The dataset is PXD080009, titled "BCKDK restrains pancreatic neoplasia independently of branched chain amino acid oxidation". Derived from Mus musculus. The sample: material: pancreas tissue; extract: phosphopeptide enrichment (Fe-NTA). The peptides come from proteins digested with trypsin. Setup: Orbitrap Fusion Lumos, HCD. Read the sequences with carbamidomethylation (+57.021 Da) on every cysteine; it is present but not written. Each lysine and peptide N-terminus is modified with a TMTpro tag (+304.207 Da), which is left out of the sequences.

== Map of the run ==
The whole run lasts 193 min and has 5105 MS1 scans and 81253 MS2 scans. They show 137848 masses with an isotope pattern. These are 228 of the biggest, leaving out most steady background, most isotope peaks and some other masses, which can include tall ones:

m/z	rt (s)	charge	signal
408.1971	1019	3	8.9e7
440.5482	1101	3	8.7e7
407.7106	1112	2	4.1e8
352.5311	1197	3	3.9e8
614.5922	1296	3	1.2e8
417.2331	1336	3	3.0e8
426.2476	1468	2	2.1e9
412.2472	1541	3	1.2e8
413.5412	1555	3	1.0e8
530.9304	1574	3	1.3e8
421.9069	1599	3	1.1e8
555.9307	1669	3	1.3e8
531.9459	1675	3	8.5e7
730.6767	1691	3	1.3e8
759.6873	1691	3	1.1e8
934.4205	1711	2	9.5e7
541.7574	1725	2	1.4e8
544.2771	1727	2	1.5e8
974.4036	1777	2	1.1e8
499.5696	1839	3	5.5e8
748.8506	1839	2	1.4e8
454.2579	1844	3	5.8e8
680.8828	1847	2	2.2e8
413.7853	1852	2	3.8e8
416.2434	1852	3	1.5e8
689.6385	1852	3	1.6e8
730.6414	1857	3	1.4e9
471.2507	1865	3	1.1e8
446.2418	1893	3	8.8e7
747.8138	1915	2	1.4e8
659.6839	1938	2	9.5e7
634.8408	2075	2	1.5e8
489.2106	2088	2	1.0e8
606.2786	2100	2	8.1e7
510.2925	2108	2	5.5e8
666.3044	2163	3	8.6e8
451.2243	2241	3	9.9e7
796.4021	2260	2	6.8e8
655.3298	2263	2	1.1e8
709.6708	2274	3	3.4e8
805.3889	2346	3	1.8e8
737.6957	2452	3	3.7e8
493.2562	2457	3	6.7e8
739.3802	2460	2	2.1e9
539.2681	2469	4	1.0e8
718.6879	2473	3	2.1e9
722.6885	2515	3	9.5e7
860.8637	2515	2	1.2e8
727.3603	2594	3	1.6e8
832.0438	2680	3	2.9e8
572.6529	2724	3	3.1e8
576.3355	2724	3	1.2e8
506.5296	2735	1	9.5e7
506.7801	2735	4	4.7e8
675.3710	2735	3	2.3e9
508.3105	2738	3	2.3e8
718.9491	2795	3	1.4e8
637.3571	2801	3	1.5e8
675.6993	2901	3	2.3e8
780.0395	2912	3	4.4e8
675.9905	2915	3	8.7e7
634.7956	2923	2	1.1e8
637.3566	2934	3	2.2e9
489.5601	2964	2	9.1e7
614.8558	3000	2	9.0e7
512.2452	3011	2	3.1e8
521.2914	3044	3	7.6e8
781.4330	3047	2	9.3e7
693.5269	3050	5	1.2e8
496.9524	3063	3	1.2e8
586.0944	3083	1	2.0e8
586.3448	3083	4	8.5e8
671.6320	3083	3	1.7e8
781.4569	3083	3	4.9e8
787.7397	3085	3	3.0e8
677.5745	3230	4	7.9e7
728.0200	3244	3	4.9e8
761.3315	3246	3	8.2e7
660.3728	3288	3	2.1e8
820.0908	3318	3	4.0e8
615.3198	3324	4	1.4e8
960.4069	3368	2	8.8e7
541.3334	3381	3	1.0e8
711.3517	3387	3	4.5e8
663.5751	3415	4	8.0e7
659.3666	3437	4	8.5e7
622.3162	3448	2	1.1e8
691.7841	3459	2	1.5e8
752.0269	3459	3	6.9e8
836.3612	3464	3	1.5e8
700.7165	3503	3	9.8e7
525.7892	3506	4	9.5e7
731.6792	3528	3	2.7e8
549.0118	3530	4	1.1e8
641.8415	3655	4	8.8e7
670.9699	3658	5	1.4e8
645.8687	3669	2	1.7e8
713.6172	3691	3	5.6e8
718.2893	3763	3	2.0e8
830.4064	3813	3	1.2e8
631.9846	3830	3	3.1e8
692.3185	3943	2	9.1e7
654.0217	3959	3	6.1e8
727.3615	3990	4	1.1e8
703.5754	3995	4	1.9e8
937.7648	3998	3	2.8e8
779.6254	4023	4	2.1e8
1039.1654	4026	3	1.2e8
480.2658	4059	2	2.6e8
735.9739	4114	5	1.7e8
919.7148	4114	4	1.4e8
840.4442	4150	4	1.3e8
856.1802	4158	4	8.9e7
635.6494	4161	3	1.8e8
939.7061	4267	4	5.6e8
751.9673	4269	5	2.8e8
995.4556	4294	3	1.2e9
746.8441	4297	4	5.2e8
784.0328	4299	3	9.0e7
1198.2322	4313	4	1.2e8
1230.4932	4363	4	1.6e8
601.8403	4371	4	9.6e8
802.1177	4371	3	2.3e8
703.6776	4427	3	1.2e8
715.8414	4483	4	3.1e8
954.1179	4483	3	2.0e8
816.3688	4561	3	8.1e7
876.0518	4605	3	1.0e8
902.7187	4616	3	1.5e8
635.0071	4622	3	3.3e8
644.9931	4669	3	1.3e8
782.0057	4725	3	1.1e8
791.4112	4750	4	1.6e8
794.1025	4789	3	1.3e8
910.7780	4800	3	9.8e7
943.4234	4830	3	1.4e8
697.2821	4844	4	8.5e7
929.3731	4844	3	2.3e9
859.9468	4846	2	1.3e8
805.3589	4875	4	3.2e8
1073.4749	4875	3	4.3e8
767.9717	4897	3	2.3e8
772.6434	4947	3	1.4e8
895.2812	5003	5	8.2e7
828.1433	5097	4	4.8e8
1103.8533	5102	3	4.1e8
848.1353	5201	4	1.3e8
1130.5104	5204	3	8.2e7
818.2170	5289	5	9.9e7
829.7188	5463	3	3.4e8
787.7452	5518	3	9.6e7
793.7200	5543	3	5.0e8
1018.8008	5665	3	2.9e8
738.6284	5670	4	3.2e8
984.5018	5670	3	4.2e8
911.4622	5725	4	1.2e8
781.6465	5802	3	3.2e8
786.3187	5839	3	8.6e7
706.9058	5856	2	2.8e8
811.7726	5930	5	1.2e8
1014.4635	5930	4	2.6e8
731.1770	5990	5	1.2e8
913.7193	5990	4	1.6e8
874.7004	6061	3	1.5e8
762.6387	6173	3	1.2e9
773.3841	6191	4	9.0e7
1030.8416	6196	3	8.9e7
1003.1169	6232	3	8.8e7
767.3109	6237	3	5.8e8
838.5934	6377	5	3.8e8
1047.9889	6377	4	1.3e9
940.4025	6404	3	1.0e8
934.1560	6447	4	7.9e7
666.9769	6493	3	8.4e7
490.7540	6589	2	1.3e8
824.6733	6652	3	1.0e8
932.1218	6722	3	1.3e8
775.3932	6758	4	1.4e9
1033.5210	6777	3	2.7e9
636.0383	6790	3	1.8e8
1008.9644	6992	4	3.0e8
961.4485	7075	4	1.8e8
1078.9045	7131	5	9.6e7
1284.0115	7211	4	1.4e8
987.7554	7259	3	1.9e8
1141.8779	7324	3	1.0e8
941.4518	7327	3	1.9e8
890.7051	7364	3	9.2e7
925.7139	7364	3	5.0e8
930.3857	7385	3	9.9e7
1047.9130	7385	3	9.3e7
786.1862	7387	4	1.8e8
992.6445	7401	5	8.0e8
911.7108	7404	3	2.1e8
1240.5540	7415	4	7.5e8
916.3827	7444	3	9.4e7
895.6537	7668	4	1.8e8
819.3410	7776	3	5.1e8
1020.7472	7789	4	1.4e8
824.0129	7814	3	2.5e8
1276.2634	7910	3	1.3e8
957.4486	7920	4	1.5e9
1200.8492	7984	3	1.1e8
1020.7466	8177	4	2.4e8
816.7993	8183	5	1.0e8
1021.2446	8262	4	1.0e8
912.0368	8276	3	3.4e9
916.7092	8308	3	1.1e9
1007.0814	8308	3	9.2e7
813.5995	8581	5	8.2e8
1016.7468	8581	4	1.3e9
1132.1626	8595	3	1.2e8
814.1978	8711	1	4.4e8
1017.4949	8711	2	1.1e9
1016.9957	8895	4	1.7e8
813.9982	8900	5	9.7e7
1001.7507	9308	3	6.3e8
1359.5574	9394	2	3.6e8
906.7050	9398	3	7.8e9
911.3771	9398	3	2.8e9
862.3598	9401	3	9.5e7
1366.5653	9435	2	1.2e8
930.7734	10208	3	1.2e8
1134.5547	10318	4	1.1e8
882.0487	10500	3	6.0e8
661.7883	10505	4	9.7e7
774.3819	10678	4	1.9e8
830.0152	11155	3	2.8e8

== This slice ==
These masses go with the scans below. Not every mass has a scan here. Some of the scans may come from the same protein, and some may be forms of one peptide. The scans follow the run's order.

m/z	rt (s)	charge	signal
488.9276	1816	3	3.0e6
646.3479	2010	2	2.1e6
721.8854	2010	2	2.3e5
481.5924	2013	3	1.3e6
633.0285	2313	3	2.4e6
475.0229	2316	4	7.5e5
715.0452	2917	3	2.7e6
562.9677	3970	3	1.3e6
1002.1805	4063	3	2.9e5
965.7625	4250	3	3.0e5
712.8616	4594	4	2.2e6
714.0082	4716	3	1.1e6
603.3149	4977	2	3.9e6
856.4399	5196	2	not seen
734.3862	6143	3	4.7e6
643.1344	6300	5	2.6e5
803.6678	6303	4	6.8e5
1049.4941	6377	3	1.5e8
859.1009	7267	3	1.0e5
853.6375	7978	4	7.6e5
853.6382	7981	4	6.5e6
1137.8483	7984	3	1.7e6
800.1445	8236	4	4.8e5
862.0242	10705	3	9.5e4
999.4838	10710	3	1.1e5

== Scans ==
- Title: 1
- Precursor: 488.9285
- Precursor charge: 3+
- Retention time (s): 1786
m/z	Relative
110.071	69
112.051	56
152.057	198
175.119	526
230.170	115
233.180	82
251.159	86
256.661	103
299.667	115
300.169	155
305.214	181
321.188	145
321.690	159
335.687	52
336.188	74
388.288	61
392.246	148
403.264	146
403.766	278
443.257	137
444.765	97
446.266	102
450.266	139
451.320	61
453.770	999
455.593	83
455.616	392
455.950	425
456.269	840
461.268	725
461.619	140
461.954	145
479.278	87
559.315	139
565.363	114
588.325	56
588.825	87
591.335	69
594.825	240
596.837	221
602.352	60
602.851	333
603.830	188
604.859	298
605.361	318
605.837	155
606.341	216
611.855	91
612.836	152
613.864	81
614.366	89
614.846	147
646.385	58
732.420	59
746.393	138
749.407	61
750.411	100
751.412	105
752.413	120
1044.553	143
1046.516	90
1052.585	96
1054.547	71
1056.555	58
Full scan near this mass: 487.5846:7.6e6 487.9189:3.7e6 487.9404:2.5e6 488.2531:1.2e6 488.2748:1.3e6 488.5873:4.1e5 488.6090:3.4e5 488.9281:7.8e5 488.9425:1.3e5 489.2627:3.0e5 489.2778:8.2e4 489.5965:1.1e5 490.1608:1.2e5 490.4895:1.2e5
Identified fragments: {"y1 +R": 175.119, "y5^2": 453.770, "b1 +S": 392.246, "b5^2": 588.325, "y5-H2O^2": 444.765, "b2-H3PO4": 461.268, "b6-H3PO4^2": 596.837, "p-H3PO4^3": 456.269, "internal PSKD": 732.420, "intact tag": 305.214}
Ranked matches:
1. SS(+79.97)PSKDR 70%
2. SSPS(+79.97)KDR 20%
The doubt is over which residue is modified.
Source protein: Probable ATP-dependent RNA helicase DDX23 (Ddx23, D3Z0M9)

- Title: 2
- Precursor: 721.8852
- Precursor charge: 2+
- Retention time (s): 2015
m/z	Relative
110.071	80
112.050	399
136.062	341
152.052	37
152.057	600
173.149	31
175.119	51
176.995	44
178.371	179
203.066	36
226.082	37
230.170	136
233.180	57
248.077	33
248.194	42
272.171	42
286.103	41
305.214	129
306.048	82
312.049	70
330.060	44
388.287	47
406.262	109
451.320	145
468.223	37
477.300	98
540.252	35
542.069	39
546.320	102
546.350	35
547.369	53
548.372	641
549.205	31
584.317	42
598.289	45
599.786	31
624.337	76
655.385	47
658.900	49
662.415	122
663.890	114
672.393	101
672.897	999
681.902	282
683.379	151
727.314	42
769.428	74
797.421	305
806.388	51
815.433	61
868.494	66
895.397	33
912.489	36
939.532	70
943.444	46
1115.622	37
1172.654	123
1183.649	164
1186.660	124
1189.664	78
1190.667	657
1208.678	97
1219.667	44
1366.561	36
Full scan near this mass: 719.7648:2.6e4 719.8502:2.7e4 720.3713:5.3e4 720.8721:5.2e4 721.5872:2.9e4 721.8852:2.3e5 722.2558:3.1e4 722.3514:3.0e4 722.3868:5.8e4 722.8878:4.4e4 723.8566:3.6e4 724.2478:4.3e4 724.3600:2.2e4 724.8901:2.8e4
Identified fragments: {"y1 +K": 451.320, "y2 +P": 548.372, "y3 +N": 662.415, "b1 +T": 406.262, "b2 +A": 477.300, "b5 +S(+79.97)HN": 895.397, "y5-H3PO4": 868.494, "y6-H3PO4": 939.532, "b3-H3PO4": 546.320, "b4-H3PO4": 683.379, "b5-H3PO4": 797.421, "p-H3PO4^2": 672.897, "H immonium": 110.071, "intact tag": 305.214}
Ranked matches:
1. TAS(+79.97)HNPK 99%
Source protein: Phosphopentomutase (Pgm2, Q7TSV4)

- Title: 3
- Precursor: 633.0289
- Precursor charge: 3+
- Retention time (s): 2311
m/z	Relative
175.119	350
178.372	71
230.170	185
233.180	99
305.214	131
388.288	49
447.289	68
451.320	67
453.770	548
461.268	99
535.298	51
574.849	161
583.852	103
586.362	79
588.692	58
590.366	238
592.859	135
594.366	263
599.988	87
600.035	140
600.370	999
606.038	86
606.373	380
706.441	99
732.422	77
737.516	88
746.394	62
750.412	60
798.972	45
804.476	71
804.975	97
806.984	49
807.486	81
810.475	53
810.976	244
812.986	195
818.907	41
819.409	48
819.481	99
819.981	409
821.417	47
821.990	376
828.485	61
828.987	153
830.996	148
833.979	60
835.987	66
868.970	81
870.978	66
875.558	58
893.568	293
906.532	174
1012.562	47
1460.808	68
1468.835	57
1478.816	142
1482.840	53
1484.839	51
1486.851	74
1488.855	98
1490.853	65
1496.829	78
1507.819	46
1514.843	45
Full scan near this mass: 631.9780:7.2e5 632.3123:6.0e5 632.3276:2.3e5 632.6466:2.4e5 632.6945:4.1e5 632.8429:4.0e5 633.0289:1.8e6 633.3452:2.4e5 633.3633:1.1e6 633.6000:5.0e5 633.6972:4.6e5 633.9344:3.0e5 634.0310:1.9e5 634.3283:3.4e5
Identified fragments: {"y1 +R": 175.119, "y5": 906.532, "y5^2": 453.770, "b1 +K": 737.516, "b6^2": 804.476, "b3-H3PO4": 893.568, "b3-H3PO4^2": 447.289, "p-H3PO4^3": 600.370, "internal PSKD": 732.422, "intact tag": 305.214, "b6^2+i": 804.975}
Ranked matches:
1. KSS(+79.97)PSKDR 90%
2. KS(+79.97)SPSKDR 5%
The doubt is over which residue is modified.
Source protein: Probable ATP-dependent RNA helicase DDX23 (Ddx23, D3Z0M9)

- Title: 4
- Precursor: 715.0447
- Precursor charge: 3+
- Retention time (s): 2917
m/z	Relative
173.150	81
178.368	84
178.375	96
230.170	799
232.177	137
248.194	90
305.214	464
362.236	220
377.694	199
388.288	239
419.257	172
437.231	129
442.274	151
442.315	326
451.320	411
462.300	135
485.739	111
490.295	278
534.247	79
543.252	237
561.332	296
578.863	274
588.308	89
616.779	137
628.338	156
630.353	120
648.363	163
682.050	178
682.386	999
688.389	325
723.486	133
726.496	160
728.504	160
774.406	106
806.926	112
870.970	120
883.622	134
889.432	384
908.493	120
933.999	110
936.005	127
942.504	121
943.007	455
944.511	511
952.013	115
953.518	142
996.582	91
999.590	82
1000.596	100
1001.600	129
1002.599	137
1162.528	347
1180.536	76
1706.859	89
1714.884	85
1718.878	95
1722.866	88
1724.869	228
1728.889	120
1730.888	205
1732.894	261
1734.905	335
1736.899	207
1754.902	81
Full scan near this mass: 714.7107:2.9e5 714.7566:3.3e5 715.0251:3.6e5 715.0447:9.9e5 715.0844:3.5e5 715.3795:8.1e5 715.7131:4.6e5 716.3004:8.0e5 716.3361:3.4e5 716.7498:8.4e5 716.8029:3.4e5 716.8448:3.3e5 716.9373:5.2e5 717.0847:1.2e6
Identified fragments: {"y1 +K": 451.320, "y2 +K": 883.622, "y2^2": 442.315, "y5^2 +SAD": 578.863, "y11": 1724.869, "b1 +G": 362.236, "b2 +G": 419.257, "b3 +A": 490.295, "b4 +A": 561.332, "b5 +S": 648.363, "y11-H2O": 1706.859, "b5-H2O": 630.353, "b7-H3PO4": 774.406, "b8-H3PO4": 889.432, "b11-H3PO4": 1162.528, "a3": 462.300, "p-H3PO4^3": 682.386, "intact tag": 305.214}
Ranked matches:
1. GGAASGS(+79.97)DSADKK 95%
2. GGAAS(+79.97)GSDSADKK 5%
The doubt is over which residue is modified.
Source protein: Peptidyl-prolyl cis-trans isomerase NIMA-interacting 4 (Pin4, Q9CWW6)

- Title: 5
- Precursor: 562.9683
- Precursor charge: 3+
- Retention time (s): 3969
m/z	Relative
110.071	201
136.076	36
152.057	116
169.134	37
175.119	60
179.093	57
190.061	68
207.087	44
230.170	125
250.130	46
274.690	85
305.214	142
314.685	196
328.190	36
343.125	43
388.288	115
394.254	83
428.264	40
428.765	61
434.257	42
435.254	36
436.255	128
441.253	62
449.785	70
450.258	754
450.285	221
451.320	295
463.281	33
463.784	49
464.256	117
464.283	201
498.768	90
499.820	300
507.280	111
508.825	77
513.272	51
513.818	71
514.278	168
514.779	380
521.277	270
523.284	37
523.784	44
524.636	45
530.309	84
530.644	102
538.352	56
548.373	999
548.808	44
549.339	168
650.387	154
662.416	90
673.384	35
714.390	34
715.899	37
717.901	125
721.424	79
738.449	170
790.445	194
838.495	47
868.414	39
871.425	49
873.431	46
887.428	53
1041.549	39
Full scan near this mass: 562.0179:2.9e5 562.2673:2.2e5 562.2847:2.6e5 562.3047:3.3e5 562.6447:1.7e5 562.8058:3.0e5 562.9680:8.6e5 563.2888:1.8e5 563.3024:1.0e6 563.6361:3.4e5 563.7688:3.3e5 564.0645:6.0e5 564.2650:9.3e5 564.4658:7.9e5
Compared with scan 2, this peptide measures about 244.13 Da heavier. Shared peaks include that scan's y1, y2 and y3. Shifted by that mass: scan 2's b1 to 650.387 (b3 here), b2 to 721.424 (b4 here).
Identified fragments: {"y1 +K": 451.320, "y2 +P": 548.373, "y2^2": 274.690, "y3 +N": 662.416, "b1 +M": 436.255, "b2 +I": 549.339, "b3 +T": 650.387, "b4 +A": 721.424, "b5-H3PO4": 790.445, "b6-H3PO4^2": 464.256, "b7-H3PO4": 1041.549, "b7-H3PO4^2": 521.277, "p-H3PO4^3": 530.309, "H immonium": 110.071, "intact tag": 305.214, "p-H3PO4^3+i": 530.644}
Ranked matches:
1. MITAS(+79.97)HNPK 99%
Source protein: Phosphopentomutase (Pgm2, Q7TSV4)

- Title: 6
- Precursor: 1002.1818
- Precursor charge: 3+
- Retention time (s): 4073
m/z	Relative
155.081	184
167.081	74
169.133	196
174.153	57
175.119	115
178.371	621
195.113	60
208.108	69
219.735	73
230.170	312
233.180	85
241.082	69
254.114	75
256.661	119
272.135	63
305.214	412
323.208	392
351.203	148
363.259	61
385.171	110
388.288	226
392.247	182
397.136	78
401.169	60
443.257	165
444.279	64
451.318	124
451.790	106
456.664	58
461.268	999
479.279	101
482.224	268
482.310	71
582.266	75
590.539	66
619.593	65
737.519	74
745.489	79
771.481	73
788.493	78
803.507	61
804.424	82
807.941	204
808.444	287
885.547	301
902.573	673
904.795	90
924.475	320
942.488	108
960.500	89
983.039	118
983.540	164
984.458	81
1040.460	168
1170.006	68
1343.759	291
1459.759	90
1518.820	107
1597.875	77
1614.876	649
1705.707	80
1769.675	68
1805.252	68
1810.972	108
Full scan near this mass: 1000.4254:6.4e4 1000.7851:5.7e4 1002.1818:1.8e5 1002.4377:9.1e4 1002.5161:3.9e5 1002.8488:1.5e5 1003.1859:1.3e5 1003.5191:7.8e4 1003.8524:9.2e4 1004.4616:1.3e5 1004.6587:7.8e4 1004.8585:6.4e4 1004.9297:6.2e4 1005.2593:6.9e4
Identified fragments: {"y1 +R": 175.119, "y5": 902.573, "y5^2": 451.790, "y9": 1343.759, "y12 +PSS": 1614.876, "y12^2": 807.941, "y16^2": 983.039, "b1 +S": 392.247, "b7": 1040.460, "y4-NH3": 788.493, "y5-NH3": 885.547, "b2-H3PO4": 461.268, "b7-H3PO4": 942.488, "internal PGPV": 351.203, "internal PATD": 385.171, "internal PPATD": 482.224, "intact tag": 305.214, "y12^2+i": 808.444, "y16^2+i": 983.540}
Ranked matches:
1. SS(+79.97)PPATDPGPVPSSPSQEPPTKR 50%
2. SSPPAT(+79.97)DPGPVPSSPSQEPPTKR 35%
The doubt is over which residue is modified.
Source protein: UBX domain-containing protein 1 (Ubxn1, Q922Y1)

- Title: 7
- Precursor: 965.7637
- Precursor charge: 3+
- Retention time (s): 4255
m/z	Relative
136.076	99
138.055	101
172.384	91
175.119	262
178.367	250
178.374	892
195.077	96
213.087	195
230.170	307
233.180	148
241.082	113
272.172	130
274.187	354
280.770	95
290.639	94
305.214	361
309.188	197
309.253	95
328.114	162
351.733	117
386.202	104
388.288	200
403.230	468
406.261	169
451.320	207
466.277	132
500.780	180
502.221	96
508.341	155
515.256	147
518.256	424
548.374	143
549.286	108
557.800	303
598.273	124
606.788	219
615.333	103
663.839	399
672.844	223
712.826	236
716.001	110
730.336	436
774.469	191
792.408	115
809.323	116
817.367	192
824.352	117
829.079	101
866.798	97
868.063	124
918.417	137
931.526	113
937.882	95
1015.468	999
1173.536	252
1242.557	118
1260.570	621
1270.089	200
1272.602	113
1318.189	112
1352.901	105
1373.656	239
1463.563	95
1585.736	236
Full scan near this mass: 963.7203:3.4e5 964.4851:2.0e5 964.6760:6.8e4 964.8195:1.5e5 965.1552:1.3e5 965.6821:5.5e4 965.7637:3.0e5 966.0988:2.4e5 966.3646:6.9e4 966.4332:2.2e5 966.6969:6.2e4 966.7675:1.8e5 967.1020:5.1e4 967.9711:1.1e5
Identified fragments: {"y1 +R": 175.119, "y2 +V": 274.187, "y3 +E": 403.230, "y4 +D": 518.256, "y6 +PD": 730.336, "y7 +S": 817.367, "y8 +T": 918.417, "y9 +P": 1015.468, "y11 +GT": 1173.536, "y12 +S": 1260.570, "y13 +I": 1373.656, "y15 +PD": 1585.736, "b6^2": 515.256, "y3-NH3": 386.202, "y12-H2O": 1242.557, "b3-H3PO4^2": 309.188, "b6-H3PO4": 931.526, "b8-H3PO4^2": 606.788, "b10-H3PO4^2": 712.826, "internal PD": 213.087, "internal PDD": 328.114, "intact tag": 305.214}
Ranked matches:
1. S(+79.97)RSLSNS(+79.97)NPDISGTPTSPDDEVR 60%
2. SRS(+79.97)LSNS(+79.97)NPDISGTPTSPDDEVR 35%
The doubt is over which residue is modified.
Source protein: Dedicator of cytokinesis protein 7 (Dock7, Q8R1A4)

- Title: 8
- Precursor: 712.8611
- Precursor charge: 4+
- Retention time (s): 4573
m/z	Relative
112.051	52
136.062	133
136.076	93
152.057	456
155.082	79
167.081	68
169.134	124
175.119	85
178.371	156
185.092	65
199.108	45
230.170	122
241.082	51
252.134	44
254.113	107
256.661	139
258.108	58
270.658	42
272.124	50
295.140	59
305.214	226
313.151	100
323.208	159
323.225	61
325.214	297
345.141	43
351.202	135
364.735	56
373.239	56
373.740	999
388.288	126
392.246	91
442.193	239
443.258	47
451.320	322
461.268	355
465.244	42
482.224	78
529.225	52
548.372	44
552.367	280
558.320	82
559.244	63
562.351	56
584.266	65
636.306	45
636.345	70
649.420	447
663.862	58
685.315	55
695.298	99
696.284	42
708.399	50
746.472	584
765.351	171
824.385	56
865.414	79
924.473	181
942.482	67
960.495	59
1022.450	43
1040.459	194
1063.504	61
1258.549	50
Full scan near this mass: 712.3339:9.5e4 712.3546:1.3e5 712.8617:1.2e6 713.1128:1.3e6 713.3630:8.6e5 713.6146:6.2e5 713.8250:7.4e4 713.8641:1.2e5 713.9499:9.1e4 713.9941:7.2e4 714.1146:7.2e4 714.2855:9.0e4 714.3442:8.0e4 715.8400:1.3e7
Identified fragments: {"y1 +K": 451.320, "y2 +T": 552.367, "y3 +P": 649.420, "y3^2": 325.214, "y4 +P": 746.472, "y4^2": 373.740, "b1 +S": 392.246, "b2 +S(+79.97)": 559.244, "b5 +PPA": 824.385, "b7 +TD": 1040.459, "y4-H2O^2": 364.735, "b2-H3PO4": 461.268, "b3-H3PO4": 558.320, "b7-H3PO4": 942.482, "b7-H2O": 1022.450, "internal PG": 155.082, "internal PS-H2O": 167.081, "internal PS": 185.092, "internal PT": 199.108, "internal PGP": 252.134, "internal PSS-H2O": 254.113, "internal QE": 258.108, "internal PSS": 272.124, "internal PSQ-H2O": 295.140, "internal PSQ": 313.151, "internal SQE": 345.141, "internal PGPV": 351.202, "internal PSQE": 442.193, "internal PPATD": 482.224, "internal PSSPSQ": 584.266, "intact tag": 305.214}
Ranked matches:
1. SS(+79.97)PPATDPGPVPSSPSQEPPTK 90%
Source protein: UBX domain-containing protein 1 (Ubxn1, Q922Y1)
Likely co-fragmented peptide: CNGEIDNYNDAYQVR, 3+, precursor 712.33. Ions: y1 175.119, b3 636.306, y5 636.345, b4 765.351, y7 865.414

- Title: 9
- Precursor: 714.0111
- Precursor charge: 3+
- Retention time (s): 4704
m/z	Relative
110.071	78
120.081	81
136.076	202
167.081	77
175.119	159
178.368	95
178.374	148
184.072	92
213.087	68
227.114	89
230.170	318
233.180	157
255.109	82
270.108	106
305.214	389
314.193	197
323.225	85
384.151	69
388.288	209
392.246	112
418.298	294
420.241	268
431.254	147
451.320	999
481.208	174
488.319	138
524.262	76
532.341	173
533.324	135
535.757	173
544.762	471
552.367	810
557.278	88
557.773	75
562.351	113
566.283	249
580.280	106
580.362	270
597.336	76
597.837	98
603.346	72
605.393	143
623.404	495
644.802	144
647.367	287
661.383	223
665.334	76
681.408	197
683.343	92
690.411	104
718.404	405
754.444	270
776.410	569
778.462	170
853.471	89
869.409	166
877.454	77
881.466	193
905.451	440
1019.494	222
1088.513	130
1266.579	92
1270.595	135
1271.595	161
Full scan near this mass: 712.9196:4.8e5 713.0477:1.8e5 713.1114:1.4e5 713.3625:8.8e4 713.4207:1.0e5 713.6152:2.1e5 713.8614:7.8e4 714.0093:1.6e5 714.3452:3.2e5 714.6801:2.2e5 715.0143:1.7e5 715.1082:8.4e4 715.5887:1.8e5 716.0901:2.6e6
Identified fragments: {"y1 +K": 451.320, "y2 +T": 552.367, "y3 +A": 623.404, "y4 +M": 754.444, "b1 +L": 418.298, "b2 +N": 532.341, "b3 +E": 661.383, "b4 +D": 776.410, "b5 +E": 905.451, "b6 +N": 1019.494, "y3-H2O": 605.393, "b7-H3PO4": 1088.513, "a5": 877.454, "intact tag": 305.214}
Ranked matches:
1. LNEDENS(+79.97)AEMATK 99%
Source protein: Sialoadhesin (Siglec1, Q62230)

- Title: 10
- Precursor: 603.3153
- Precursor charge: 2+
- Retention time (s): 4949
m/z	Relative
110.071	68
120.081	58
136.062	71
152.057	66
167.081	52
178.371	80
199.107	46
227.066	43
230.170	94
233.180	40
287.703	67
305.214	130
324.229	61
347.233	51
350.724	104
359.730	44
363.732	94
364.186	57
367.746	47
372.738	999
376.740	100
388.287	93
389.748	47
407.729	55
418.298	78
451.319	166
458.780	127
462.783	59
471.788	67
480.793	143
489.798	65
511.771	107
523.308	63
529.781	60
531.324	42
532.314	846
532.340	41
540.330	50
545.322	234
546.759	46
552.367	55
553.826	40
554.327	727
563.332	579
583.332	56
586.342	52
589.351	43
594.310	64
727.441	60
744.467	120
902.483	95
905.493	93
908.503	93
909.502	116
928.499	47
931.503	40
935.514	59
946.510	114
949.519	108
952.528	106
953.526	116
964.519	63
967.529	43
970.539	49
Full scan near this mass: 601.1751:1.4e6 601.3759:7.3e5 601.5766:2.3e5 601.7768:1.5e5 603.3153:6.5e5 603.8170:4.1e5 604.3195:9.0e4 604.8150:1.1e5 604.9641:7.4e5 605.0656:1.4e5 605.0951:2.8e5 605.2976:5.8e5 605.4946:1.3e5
Identified fragments: {"y3 +PTF": 364.186, "b1 +I": 418.298, "b4-H3PO4": 744.467, "b4-H3PO4^2": 372.738, "b6-H3PO4^2": 471.788, "b6-H2O^2": 511.771, "p-H3PO4^2": 554.327, "p-H2O^2": 594.310, "F immonium": 120.081, "intact tag": 305.214}
Ranked matches:
1. IRTS(+79.97)PTF 90%
Source protein: Large ribosomal subunit protein uL23 (Rpl23a, P62751)

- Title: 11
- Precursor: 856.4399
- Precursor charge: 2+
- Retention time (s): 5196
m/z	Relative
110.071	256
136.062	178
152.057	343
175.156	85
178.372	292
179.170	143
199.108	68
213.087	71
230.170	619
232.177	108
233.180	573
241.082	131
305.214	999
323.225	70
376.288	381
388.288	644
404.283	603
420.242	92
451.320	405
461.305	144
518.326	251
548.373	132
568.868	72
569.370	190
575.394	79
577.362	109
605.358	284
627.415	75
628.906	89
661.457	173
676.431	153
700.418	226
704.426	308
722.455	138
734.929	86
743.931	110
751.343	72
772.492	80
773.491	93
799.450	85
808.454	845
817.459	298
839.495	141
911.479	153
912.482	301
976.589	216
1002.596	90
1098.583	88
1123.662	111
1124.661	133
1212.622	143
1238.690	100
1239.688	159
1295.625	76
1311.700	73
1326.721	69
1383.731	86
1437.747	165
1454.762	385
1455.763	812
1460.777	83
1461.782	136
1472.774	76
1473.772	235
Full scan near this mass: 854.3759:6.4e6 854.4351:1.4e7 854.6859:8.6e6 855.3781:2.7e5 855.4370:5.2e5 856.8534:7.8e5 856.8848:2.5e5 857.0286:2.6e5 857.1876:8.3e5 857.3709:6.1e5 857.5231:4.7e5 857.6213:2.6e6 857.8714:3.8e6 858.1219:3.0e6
Identified fragments: {"y1 +K": 451.320, "b1 +V": 404.283, "b2 +G": 461.305, "b4 +RS": 704.426, "a1": 376.288, "intact tag": 305.214}
Ranked matches:
1. VGRSCS(+79.97)TEK 20%
2. VGRS(+79.97)CSTEK 10%
3. VGRSCST(+79.97)EK 5%
The doubt is over which residue is modified.
Source protein: C-C chemokine receptor type 6 (Ccr6, O54689), if the peptide is right

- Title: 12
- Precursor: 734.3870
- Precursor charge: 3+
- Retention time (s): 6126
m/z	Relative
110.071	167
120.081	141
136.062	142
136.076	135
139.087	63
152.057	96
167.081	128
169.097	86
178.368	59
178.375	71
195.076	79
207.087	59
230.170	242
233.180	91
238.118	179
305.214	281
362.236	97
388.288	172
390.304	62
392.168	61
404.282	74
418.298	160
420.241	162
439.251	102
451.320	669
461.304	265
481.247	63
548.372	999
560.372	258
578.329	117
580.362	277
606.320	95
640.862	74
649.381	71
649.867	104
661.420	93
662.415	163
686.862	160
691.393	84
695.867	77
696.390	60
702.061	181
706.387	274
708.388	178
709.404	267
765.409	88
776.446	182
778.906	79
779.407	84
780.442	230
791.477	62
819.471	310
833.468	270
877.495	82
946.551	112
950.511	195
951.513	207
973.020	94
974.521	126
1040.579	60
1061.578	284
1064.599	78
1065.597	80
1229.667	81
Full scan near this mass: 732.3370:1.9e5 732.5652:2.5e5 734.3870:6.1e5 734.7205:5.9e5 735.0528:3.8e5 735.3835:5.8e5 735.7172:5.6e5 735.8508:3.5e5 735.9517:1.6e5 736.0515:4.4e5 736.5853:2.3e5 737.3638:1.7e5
Compared with scan 5, the neutral mass is about 514.26 Da heavier. The peaks in common include that scan's y1, y2 and y3. Moved by the same mass: scan 5's b1 to 950.511 (b6 here).
Identified fragments: {"y1 +K": 451.320, "y2 +P": 548.372, "y3 +N": 662.415, "b1 +L": 418.298, "b2 +C": 578.329, "b4 +AG": 706.387, "b5 +I": 819.471, "b6 +M": 950.511, "y7-H3PO4": 1040.579, "a1": 390.304, "a5": 791.477, "H immonium": 110.071, "intact tag": 305.214, "b6+i": 951.513}
Ranked matches:
1. LCAGIMITAS(+79.97)HNPK 70%
2. LCAGIMIT(+79.97)ASHNPK 30%
The doubt is over which residue is modified.
Source protein: Phosphopentomutase (Pgm2, Q7TSV4)

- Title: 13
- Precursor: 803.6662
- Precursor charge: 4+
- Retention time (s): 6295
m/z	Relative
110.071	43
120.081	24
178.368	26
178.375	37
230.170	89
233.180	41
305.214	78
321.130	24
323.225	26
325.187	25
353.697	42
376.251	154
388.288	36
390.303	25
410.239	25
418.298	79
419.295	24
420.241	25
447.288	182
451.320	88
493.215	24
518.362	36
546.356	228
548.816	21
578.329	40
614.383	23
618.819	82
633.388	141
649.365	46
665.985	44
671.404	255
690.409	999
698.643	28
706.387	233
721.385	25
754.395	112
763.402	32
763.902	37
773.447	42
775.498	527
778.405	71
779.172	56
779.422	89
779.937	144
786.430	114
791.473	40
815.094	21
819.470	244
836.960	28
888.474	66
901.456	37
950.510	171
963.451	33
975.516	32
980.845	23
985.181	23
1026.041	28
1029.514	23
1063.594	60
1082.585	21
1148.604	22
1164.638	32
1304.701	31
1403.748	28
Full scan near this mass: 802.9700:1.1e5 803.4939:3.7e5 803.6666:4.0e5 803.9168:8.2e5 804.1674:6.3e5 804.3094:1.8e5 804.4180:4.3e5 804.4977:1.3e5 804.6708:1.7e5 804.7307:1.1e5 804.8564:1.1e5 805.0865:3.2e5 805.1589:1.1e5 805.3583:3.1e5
Identified fragments: {"y1 +K": 451.320, "y2 +Y": 614.383, "y3 +G": 671.404, "y4 +N(+0.98)": 786.430, "y5 +D": 901.456, "y6 +Q": 1029.514, "y8^2 +PK": 779.937, "y9^2 +N": 836.960, "b1 +L": 418.298, "b2 +C": 578.329, "b3 +A": 649.365, "b4 +G": 706.387, "b5 +I": 819.470, "b6 +M": 950.510, "b7 +I": 1063.594, "b8 +T": 1164.638, "y12-H3PO4^2": 975.516, "y13-H3PO4^2": 1026.041, "y14-H3PO4^2": 1082.585, "b10-H3PO4": 1304.701, "b11-H3PO4^2": 721.385, "b12-H3PO4^2": 778.405, "a1": 390.303, "a5": 791.473, "p-H3PO4^4": 779.172, "internal PKQD": 773.447, "internal PKQDN(+0.98)": 888.474, "H immonium": 110.071, "intact tag": 305.214, "p-H3PO4^4+i": 779.422}
Ranked matches:
1. LCAGIMITAS(+79.97)HNPKQDN(+0.98)GYK 90%
Source protein: Phosphopentomutase (Pgm2, Q7TSV4)

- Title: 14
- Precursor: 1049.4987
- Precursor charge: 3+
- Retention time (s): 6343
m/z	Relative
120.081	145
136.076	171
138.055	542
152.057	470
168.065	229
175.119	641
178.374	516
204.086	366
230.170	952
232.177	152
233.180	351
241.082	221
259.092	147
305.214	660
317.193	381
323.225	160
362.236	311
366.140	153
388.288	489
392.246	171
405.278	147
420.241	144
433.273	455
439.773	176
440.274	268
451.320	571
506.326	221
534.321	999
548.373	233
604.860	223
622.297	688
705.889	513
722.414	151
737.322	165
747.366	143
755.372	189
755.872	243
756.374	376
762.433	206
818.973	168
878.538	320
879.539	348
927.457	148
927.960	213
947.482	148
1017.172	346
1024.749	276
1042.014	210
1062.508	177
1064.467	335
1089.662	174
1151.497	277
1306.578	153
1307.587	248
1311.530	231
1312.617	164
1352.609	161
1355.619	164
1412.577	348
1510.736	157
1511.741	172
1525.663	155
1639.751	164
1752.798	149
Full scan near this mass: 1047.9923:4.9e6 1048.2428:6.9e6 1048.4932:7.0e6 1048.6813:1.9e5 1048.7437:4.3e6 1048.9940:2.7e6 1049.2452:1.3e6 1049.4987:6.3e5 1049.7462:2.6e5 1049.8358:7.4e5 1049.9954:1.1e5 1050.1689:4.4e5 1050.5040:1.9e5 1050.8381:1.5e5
Identified fragments: {"y1 +R": 175.119, "y6": 622.297, "y7 +D": 737.322, "y10 +PTE": 1064.467, "y11 +S": 1151.497, "y12 +C": 1311.530, "y13 +T": 1412.577, "y14 +L": 1525.663, "b1 +S": 392.246, "b13^2": 1042.014, "b6-H3PO4^2": 604.860, "b8-H3PO4^2": 705.889, "b9-H3PO4^2": 762.433, "b10-H3PO4^2": 818.973, "intact tag": 305.214}
Ranked matches:
1. SLS(+79.97)KSDSDLLTCSPTEDATMGSR 50%
2. SLSKS(+79.97)DSDLLTCSPTEDATMGSR 45%
The doubt is over which residue is modified.
Source protein: Ankyrin repeat and SAM domain-containing protein 1A (Anks1a, P59672)

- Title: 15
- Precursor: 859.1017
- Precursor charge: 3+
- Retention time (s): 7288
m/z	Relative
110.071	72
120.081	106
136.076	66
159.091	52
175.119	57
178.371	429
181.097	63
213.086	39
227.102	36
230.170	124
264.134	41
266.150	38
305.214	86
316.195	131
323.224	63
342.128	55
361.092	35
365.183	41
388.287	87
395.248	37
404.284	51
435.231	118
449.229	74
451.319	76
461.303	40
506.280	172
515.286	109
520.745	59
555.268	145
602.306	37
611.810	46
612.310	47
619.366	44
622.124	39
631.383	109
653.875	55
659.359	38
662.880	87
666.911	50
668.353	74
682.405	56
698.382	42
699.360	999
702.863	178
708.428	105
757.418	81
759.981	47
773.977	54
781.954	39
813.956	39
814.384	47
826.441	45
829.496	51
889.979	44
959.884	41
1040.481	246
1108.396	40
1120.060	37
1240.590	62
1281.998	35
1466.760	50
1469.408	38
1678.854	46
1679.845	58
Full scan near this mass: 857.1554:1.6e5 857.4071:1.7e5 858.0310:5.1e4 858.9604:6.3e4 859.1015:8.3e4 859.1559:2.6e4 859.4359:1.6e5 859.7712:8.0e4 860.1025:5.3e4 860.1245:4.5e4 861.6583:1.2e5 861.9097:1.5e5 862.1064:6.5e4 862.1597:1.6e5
Identified fragments: {"y1 +R": 175.119, "y5": 602.306, "y6 +P": 699.360, "y7 +D": 814.384, "y9 +PE": 1040.481, "y9^2": 520.745, "y11 +SL": 1240.590, "y13 +IL": 1466.760, "y15 +PD": 1678.854, "b3^2 +RTS(+79.97)": 365.183, "b5^2 +PA": 449.229, "b7^2 +PD": 555.268, "b8^2 +I": 611.810, "b9^2 +L": 668.353, "b3-H3PO4": 631.383, "b3-H3PO4^2": 316.195, "b7-H3PO4^2": 506.280, "b9-H3PO4^2": 619.366, "b10-H3PO4^2": 662.880, "b10-H2O^2": 702.863, "b14-H3PO4^2": 889.979, "p-H3PO4^3": 826.441, "internal PD": 213.086, "internal PE": 227.102, "internal PAP": 266.150, "internal PED": 342.128, "intact tag": 305.214, "b8^2+i": 612.310, "y15+i": 1679.845}
Ranked matches:
1. RTS(+79.97)PAPDILSLPEDPCLGPR 90%
2. RT(+79.97)SPAPDILSLPEDPCLGPR 10%
The doubt is over which residue is modified.
Source protein: Capping protein, Arp2/3 and myosin-I linker protein 2 (Carmil2, Q3V3V9)

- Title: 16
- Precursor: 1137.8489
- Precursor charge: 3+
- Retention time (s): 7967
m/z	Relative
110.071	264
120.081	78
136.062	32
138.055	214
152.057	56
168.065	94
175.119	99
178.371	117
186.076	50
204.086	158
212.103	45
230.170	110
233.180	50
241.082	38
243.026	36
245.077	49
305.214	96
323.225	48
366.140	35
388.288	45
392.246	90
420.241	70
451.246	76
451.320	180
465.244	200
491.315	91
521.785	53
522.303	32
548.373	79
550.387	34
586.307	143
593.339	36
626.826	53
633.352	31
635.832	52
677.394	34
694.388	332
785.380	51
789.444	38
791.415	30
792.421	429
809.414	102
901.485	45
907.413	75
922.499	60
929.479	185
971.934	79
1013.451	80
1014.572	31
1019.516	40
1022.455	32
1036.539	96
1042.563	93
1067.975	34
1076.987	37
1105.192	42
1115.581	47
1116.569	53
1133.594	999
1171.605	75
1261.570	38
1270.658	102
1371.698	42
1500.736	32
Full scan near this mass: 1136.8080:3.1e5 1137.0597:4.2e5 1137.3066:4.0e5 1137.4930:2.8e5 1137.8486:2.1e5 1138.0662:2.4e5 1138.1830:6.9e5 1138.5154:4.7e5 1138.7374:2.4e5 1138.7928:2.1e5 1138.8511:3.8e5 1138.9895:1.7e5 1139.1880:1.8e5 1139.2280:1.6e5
Identified fragments: {"y1 +R": 175.119, "y4 +SLF": 522.303, "y5 +A": 593.339, "y6 +T": 694.388, "y7 +D": 809.414, "y8 +I": 922.499, "y9 +N": 1036.539, "y10 +P": 1133.594, "y12 +TH": 1371.698, "y13 +E": 1500.736, "b1 +S": 392.246, "b2 +V": 491.315, "b3 +W": 677.394, "b4 +D": 792.421, "b5 +H": 929.479, "b5^2": 465.244, "b6 +I": 1042.563, "b6^2": 521.785, "b7 +E": 1171.605, "b7^2": 586.307, "y9-NH3": 1019.516, "y10-H2O": 1115.581, "y10-NH3": 1116.569, "y22-H3PO4^2": 1261.570, "b11-H3PO4^2": 785.380, "b13-H3PO4^2": 907.413, "b14-H3PO4^2": 971.934, "b15-H3PO4^2": 1022.455, "a5": 901.485, "a6": 1014.572, "p-H3PO4^3": 1105.192, "internal PN": 212.103, "internal DE": 245.077, "H immonium": 110.071, "F immonium": 120.081, "intact tag": 305.214}
Ranked matches:
1. SVWDHIEVS(+79.97)DDEDETHPNIDTASLFR 99%
Source protein: Hsp90 co-chaperone Cdc37 (Cdc37, Q61081)

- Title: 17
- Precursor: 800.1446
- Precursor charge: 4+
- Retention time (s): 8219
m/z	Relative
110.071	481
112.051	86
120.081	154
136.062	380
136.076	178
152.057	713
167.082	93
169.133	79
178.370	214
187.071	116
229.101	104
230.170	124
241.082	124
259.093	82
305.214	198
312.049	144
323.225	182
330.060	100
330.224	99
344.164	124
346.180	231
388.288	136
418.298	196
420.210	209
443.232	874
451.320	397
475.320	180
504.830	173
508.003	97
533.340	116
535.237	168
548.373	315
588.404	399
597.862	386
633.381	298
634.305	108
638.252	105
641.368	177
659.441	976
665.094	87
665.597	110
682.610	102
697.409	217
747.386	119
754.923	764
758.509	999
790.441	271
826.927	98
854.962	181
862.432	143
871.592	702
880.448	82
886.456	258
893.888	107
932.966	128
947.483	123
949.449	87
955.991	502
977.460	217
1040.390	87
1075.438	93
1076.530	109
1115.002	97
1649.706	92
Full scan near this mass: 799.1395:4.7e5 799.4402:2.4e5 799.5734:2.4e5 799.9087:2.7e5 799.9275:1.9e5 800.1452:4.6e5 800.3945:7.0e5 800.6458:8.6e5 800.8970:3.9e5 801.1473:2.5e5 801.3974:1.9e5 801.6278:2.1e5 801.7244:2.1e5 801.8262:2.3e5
Identified fragments: {"y3 +PMV": 346.180, "y4 +P": 443.232, "y9": 1075.438, "b1 +L": 418.298, "b2 +G": 475.320, "b3 +I": 588.404, "b4 +A": 659.441, "b5 +V": 758.509, "b6 +I": 871.592, "b7^2 +H": 504.830, "b8^2 +G": 533.340, "b9^2 +E": 597.862, "b10^2 +A": 633.381, "b11^2 +Q": 697.409, "b12^2 +D": 754.923, "b13^2 +A": 790.441, "b14^2 +E": 854.962, "b16^2 +SD": 955.991, "y8-H3PO4": 862.432, "y9-H3PO4": 977.460, "y10-H3PO4": 1076.530, "y21-H3PO4^2": 1115.002, "b16-NH3^2": 947.483, "internal GE": 187.071, "internal PM": 229.101, "H immonium": 110.071, "intact tag": 305.214}
Ranked matches:
1. LGIAVIHGEAQDAESDLVDGRHS(+79.97)PPMV 99%
Source protein: Phosphoribosyl pyrophosphate synthase-associated protein 2 (Prpsap2, Q8R574)

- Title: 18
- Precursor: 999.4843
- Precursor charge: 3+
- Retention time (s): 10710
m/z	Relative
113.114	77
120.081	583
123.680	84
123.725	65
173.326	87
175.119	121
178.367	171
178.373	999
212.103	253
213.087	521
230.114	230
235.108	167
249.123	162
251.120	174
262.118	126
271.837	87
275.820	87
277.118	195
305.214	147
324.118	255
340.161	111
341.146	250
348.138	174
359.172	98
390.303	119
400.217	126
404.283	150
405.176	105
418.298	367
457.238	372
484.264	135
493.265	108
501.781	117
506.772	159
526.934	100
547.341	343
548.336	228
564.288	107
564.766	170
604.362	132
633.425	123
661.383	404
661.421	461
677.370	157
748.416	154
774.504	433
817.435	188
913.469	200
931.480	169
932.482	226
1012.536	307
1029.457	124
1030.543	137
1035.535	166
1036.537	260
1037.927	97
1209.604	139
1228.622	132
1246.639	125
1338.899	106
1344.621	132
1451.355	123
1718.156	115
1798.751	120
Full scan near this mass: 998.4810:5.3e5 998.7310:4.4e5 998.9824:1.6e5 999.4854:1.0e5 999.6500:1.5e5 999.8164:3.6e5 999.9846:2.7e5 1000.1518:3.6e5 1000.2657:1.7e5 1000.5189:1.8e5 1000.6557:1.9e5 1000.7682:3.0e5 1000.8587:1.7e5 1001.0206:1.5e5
Identified fragments: {"y1 +R": 175.119, "y4 +NQF": 564.288, "y5 +I": 677.370, "y8 +PNF": 1035.535, "y10 +SS": 1209.604, "b1 +V": 404.283, "b3 +SG": 548.336, "b4 +I": 661.421, "b5 +L": 774.504, "a4": 633.425, "internal PNF": 359.172, "F immonium": 120.081, "intact tag": 305.214}
Ranked matches:
1. VSGILFNDEMDDFSSPNFINQFR 90%
Source protein: Glutathione hydrolase 1 proenzyme (Ggt1, Q60928)

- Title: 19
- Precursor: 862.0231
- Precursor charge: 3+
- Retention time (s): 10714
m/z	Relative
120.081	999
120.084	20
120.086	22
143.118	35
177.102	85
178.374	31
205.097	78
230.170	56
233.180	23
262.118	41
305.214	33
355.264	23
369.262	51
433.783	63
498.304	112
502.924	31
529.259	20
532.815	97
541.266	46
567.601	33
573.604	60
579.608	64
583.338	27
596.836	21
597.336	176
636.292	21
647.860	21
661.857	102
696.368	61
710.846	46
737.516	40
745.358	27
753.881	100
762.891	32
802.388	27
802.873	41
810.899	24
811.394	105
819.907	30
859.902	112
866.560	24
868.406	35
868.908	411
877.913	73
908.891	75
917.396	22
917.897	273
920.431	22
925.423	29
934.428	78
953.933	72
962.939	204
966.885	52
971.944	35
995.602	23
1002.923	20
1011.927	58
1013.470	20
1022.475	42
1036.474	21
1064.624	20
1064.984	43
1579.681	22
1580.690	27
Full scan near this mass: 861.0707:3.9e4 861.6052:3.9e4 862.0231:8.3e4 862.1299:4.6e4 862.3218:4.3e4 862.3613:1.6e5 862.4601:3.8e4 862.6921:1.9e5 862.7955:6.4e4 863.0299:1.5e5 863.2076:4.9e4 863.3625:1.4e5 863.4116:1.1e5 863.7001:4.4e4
Identified fragments: none made
Ranked matches: unidentified

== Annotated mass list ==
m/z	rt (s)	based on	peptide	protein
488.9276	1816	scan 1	SS(+79.97)PSKDR (site uncertain)	Ddx23
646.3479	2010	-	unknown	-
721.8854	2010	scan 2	TAS(+79.97)HNPK	Pgm2
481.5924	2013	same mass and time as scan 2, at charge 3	TAS(+79.97)HNPK	Pgm2
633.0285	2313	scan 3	KSS(+79.97)PSKDR (site uncertain)	Ddx23
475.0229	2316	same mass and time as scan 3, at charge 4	KSS(+79.97)PSKDR (site uncertain)	Ddx23
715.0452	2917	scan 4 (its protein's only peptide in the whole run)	GGAASGS(+79.97)DSADKK (site uncertain)	Pin4 (rests on one peptide)
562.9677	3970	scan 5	MITAS(+79.97)HNPK	Pgm2
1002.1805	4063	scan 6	SS(+79.97)PPATDPGPVPSSPSQEPPTKR (site uncertain)	Ubxn1
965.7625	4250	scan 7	S(+79.97)RSLSNS(+79.97)NPDISGTPTSPDDEVR (site uncertain)	Dock7
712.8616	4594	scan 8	SS(+79.97)PPATDPGPVPSSPSQEPPTK	Ubxn1
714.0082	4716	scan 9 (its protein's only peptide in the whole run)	LNEDENS(+79.97)AEMATK	Siglec1 (rests on one peptide)
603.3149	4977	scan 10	IRTS(+79.97)PTF	Rpl23a
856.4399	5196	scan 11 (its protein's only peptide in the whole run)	VGRSCS(+79.97)TEK (only a guess)	Ccr6, if the peptide is right (rests on one peptide)
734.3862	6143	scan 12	LCAGIMITAS(+79.97)HNPK (site uncertain)	Pgm2
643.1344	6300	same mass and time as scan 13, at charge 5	LCAGIMITAS(+79.97)HNPKQDN(+0.98)GYK	Pgm2
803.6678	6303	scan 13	LCAGIMITAS(+79.97)HNPKQDN(+0.98)GYK	Pgm2
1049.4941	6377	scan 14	SLS(+79.97)KSDSDLLTCSPTEDATMGSR (site uncertain)	Anks1a
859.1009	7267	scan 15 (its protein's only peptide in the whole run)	RTS(+79.97)PAPDILSLPEDPCLGPR (site uncertain)	Carmil2 (rests on one peptide)
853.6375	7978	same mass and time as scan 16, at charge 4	SVWDHIEVS(+79.97)DDEDETHPNIDTASLFR	Cdc37
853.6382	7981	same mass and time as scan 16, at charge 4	SVWDHIEVS(+79.97)DDEDETHPNIDTASLFR	Cdc37
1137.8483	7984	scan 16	SVWDHIEVS(+79.97)DDEDETHPNIDTASLFR	Cdc37
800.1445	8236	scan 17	LGIAVIHGEAQDAESDLVDGRHS(+79.97)PPMV	Prpsap2
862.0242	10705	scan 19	unknown	-
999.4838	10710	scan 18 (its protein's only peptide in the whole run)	VSGILFNDEMDDFSSPNFINQFR	Ggt1 (rests on one peptide)

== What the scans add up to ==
- Scans 1 and 3: 2 peptides of Probable ATP-dependent RNA helicase DDX23 (Ddx23, D3Z0M9). These scans cover residues 36-43 of its 819 residues.
- Scans 2, 5, 12 and 13: 4 peptides of Phosphopentomutase (Pgm2, Q7TSV4). These scans cover residues 164-183 of its 620 residues.
- Scans 6 and 8: 2 peptides of UBX domain-containing protein 1 (Ubxn1, Q922Y1). These scans cover residues 187-209 of its 297 residues.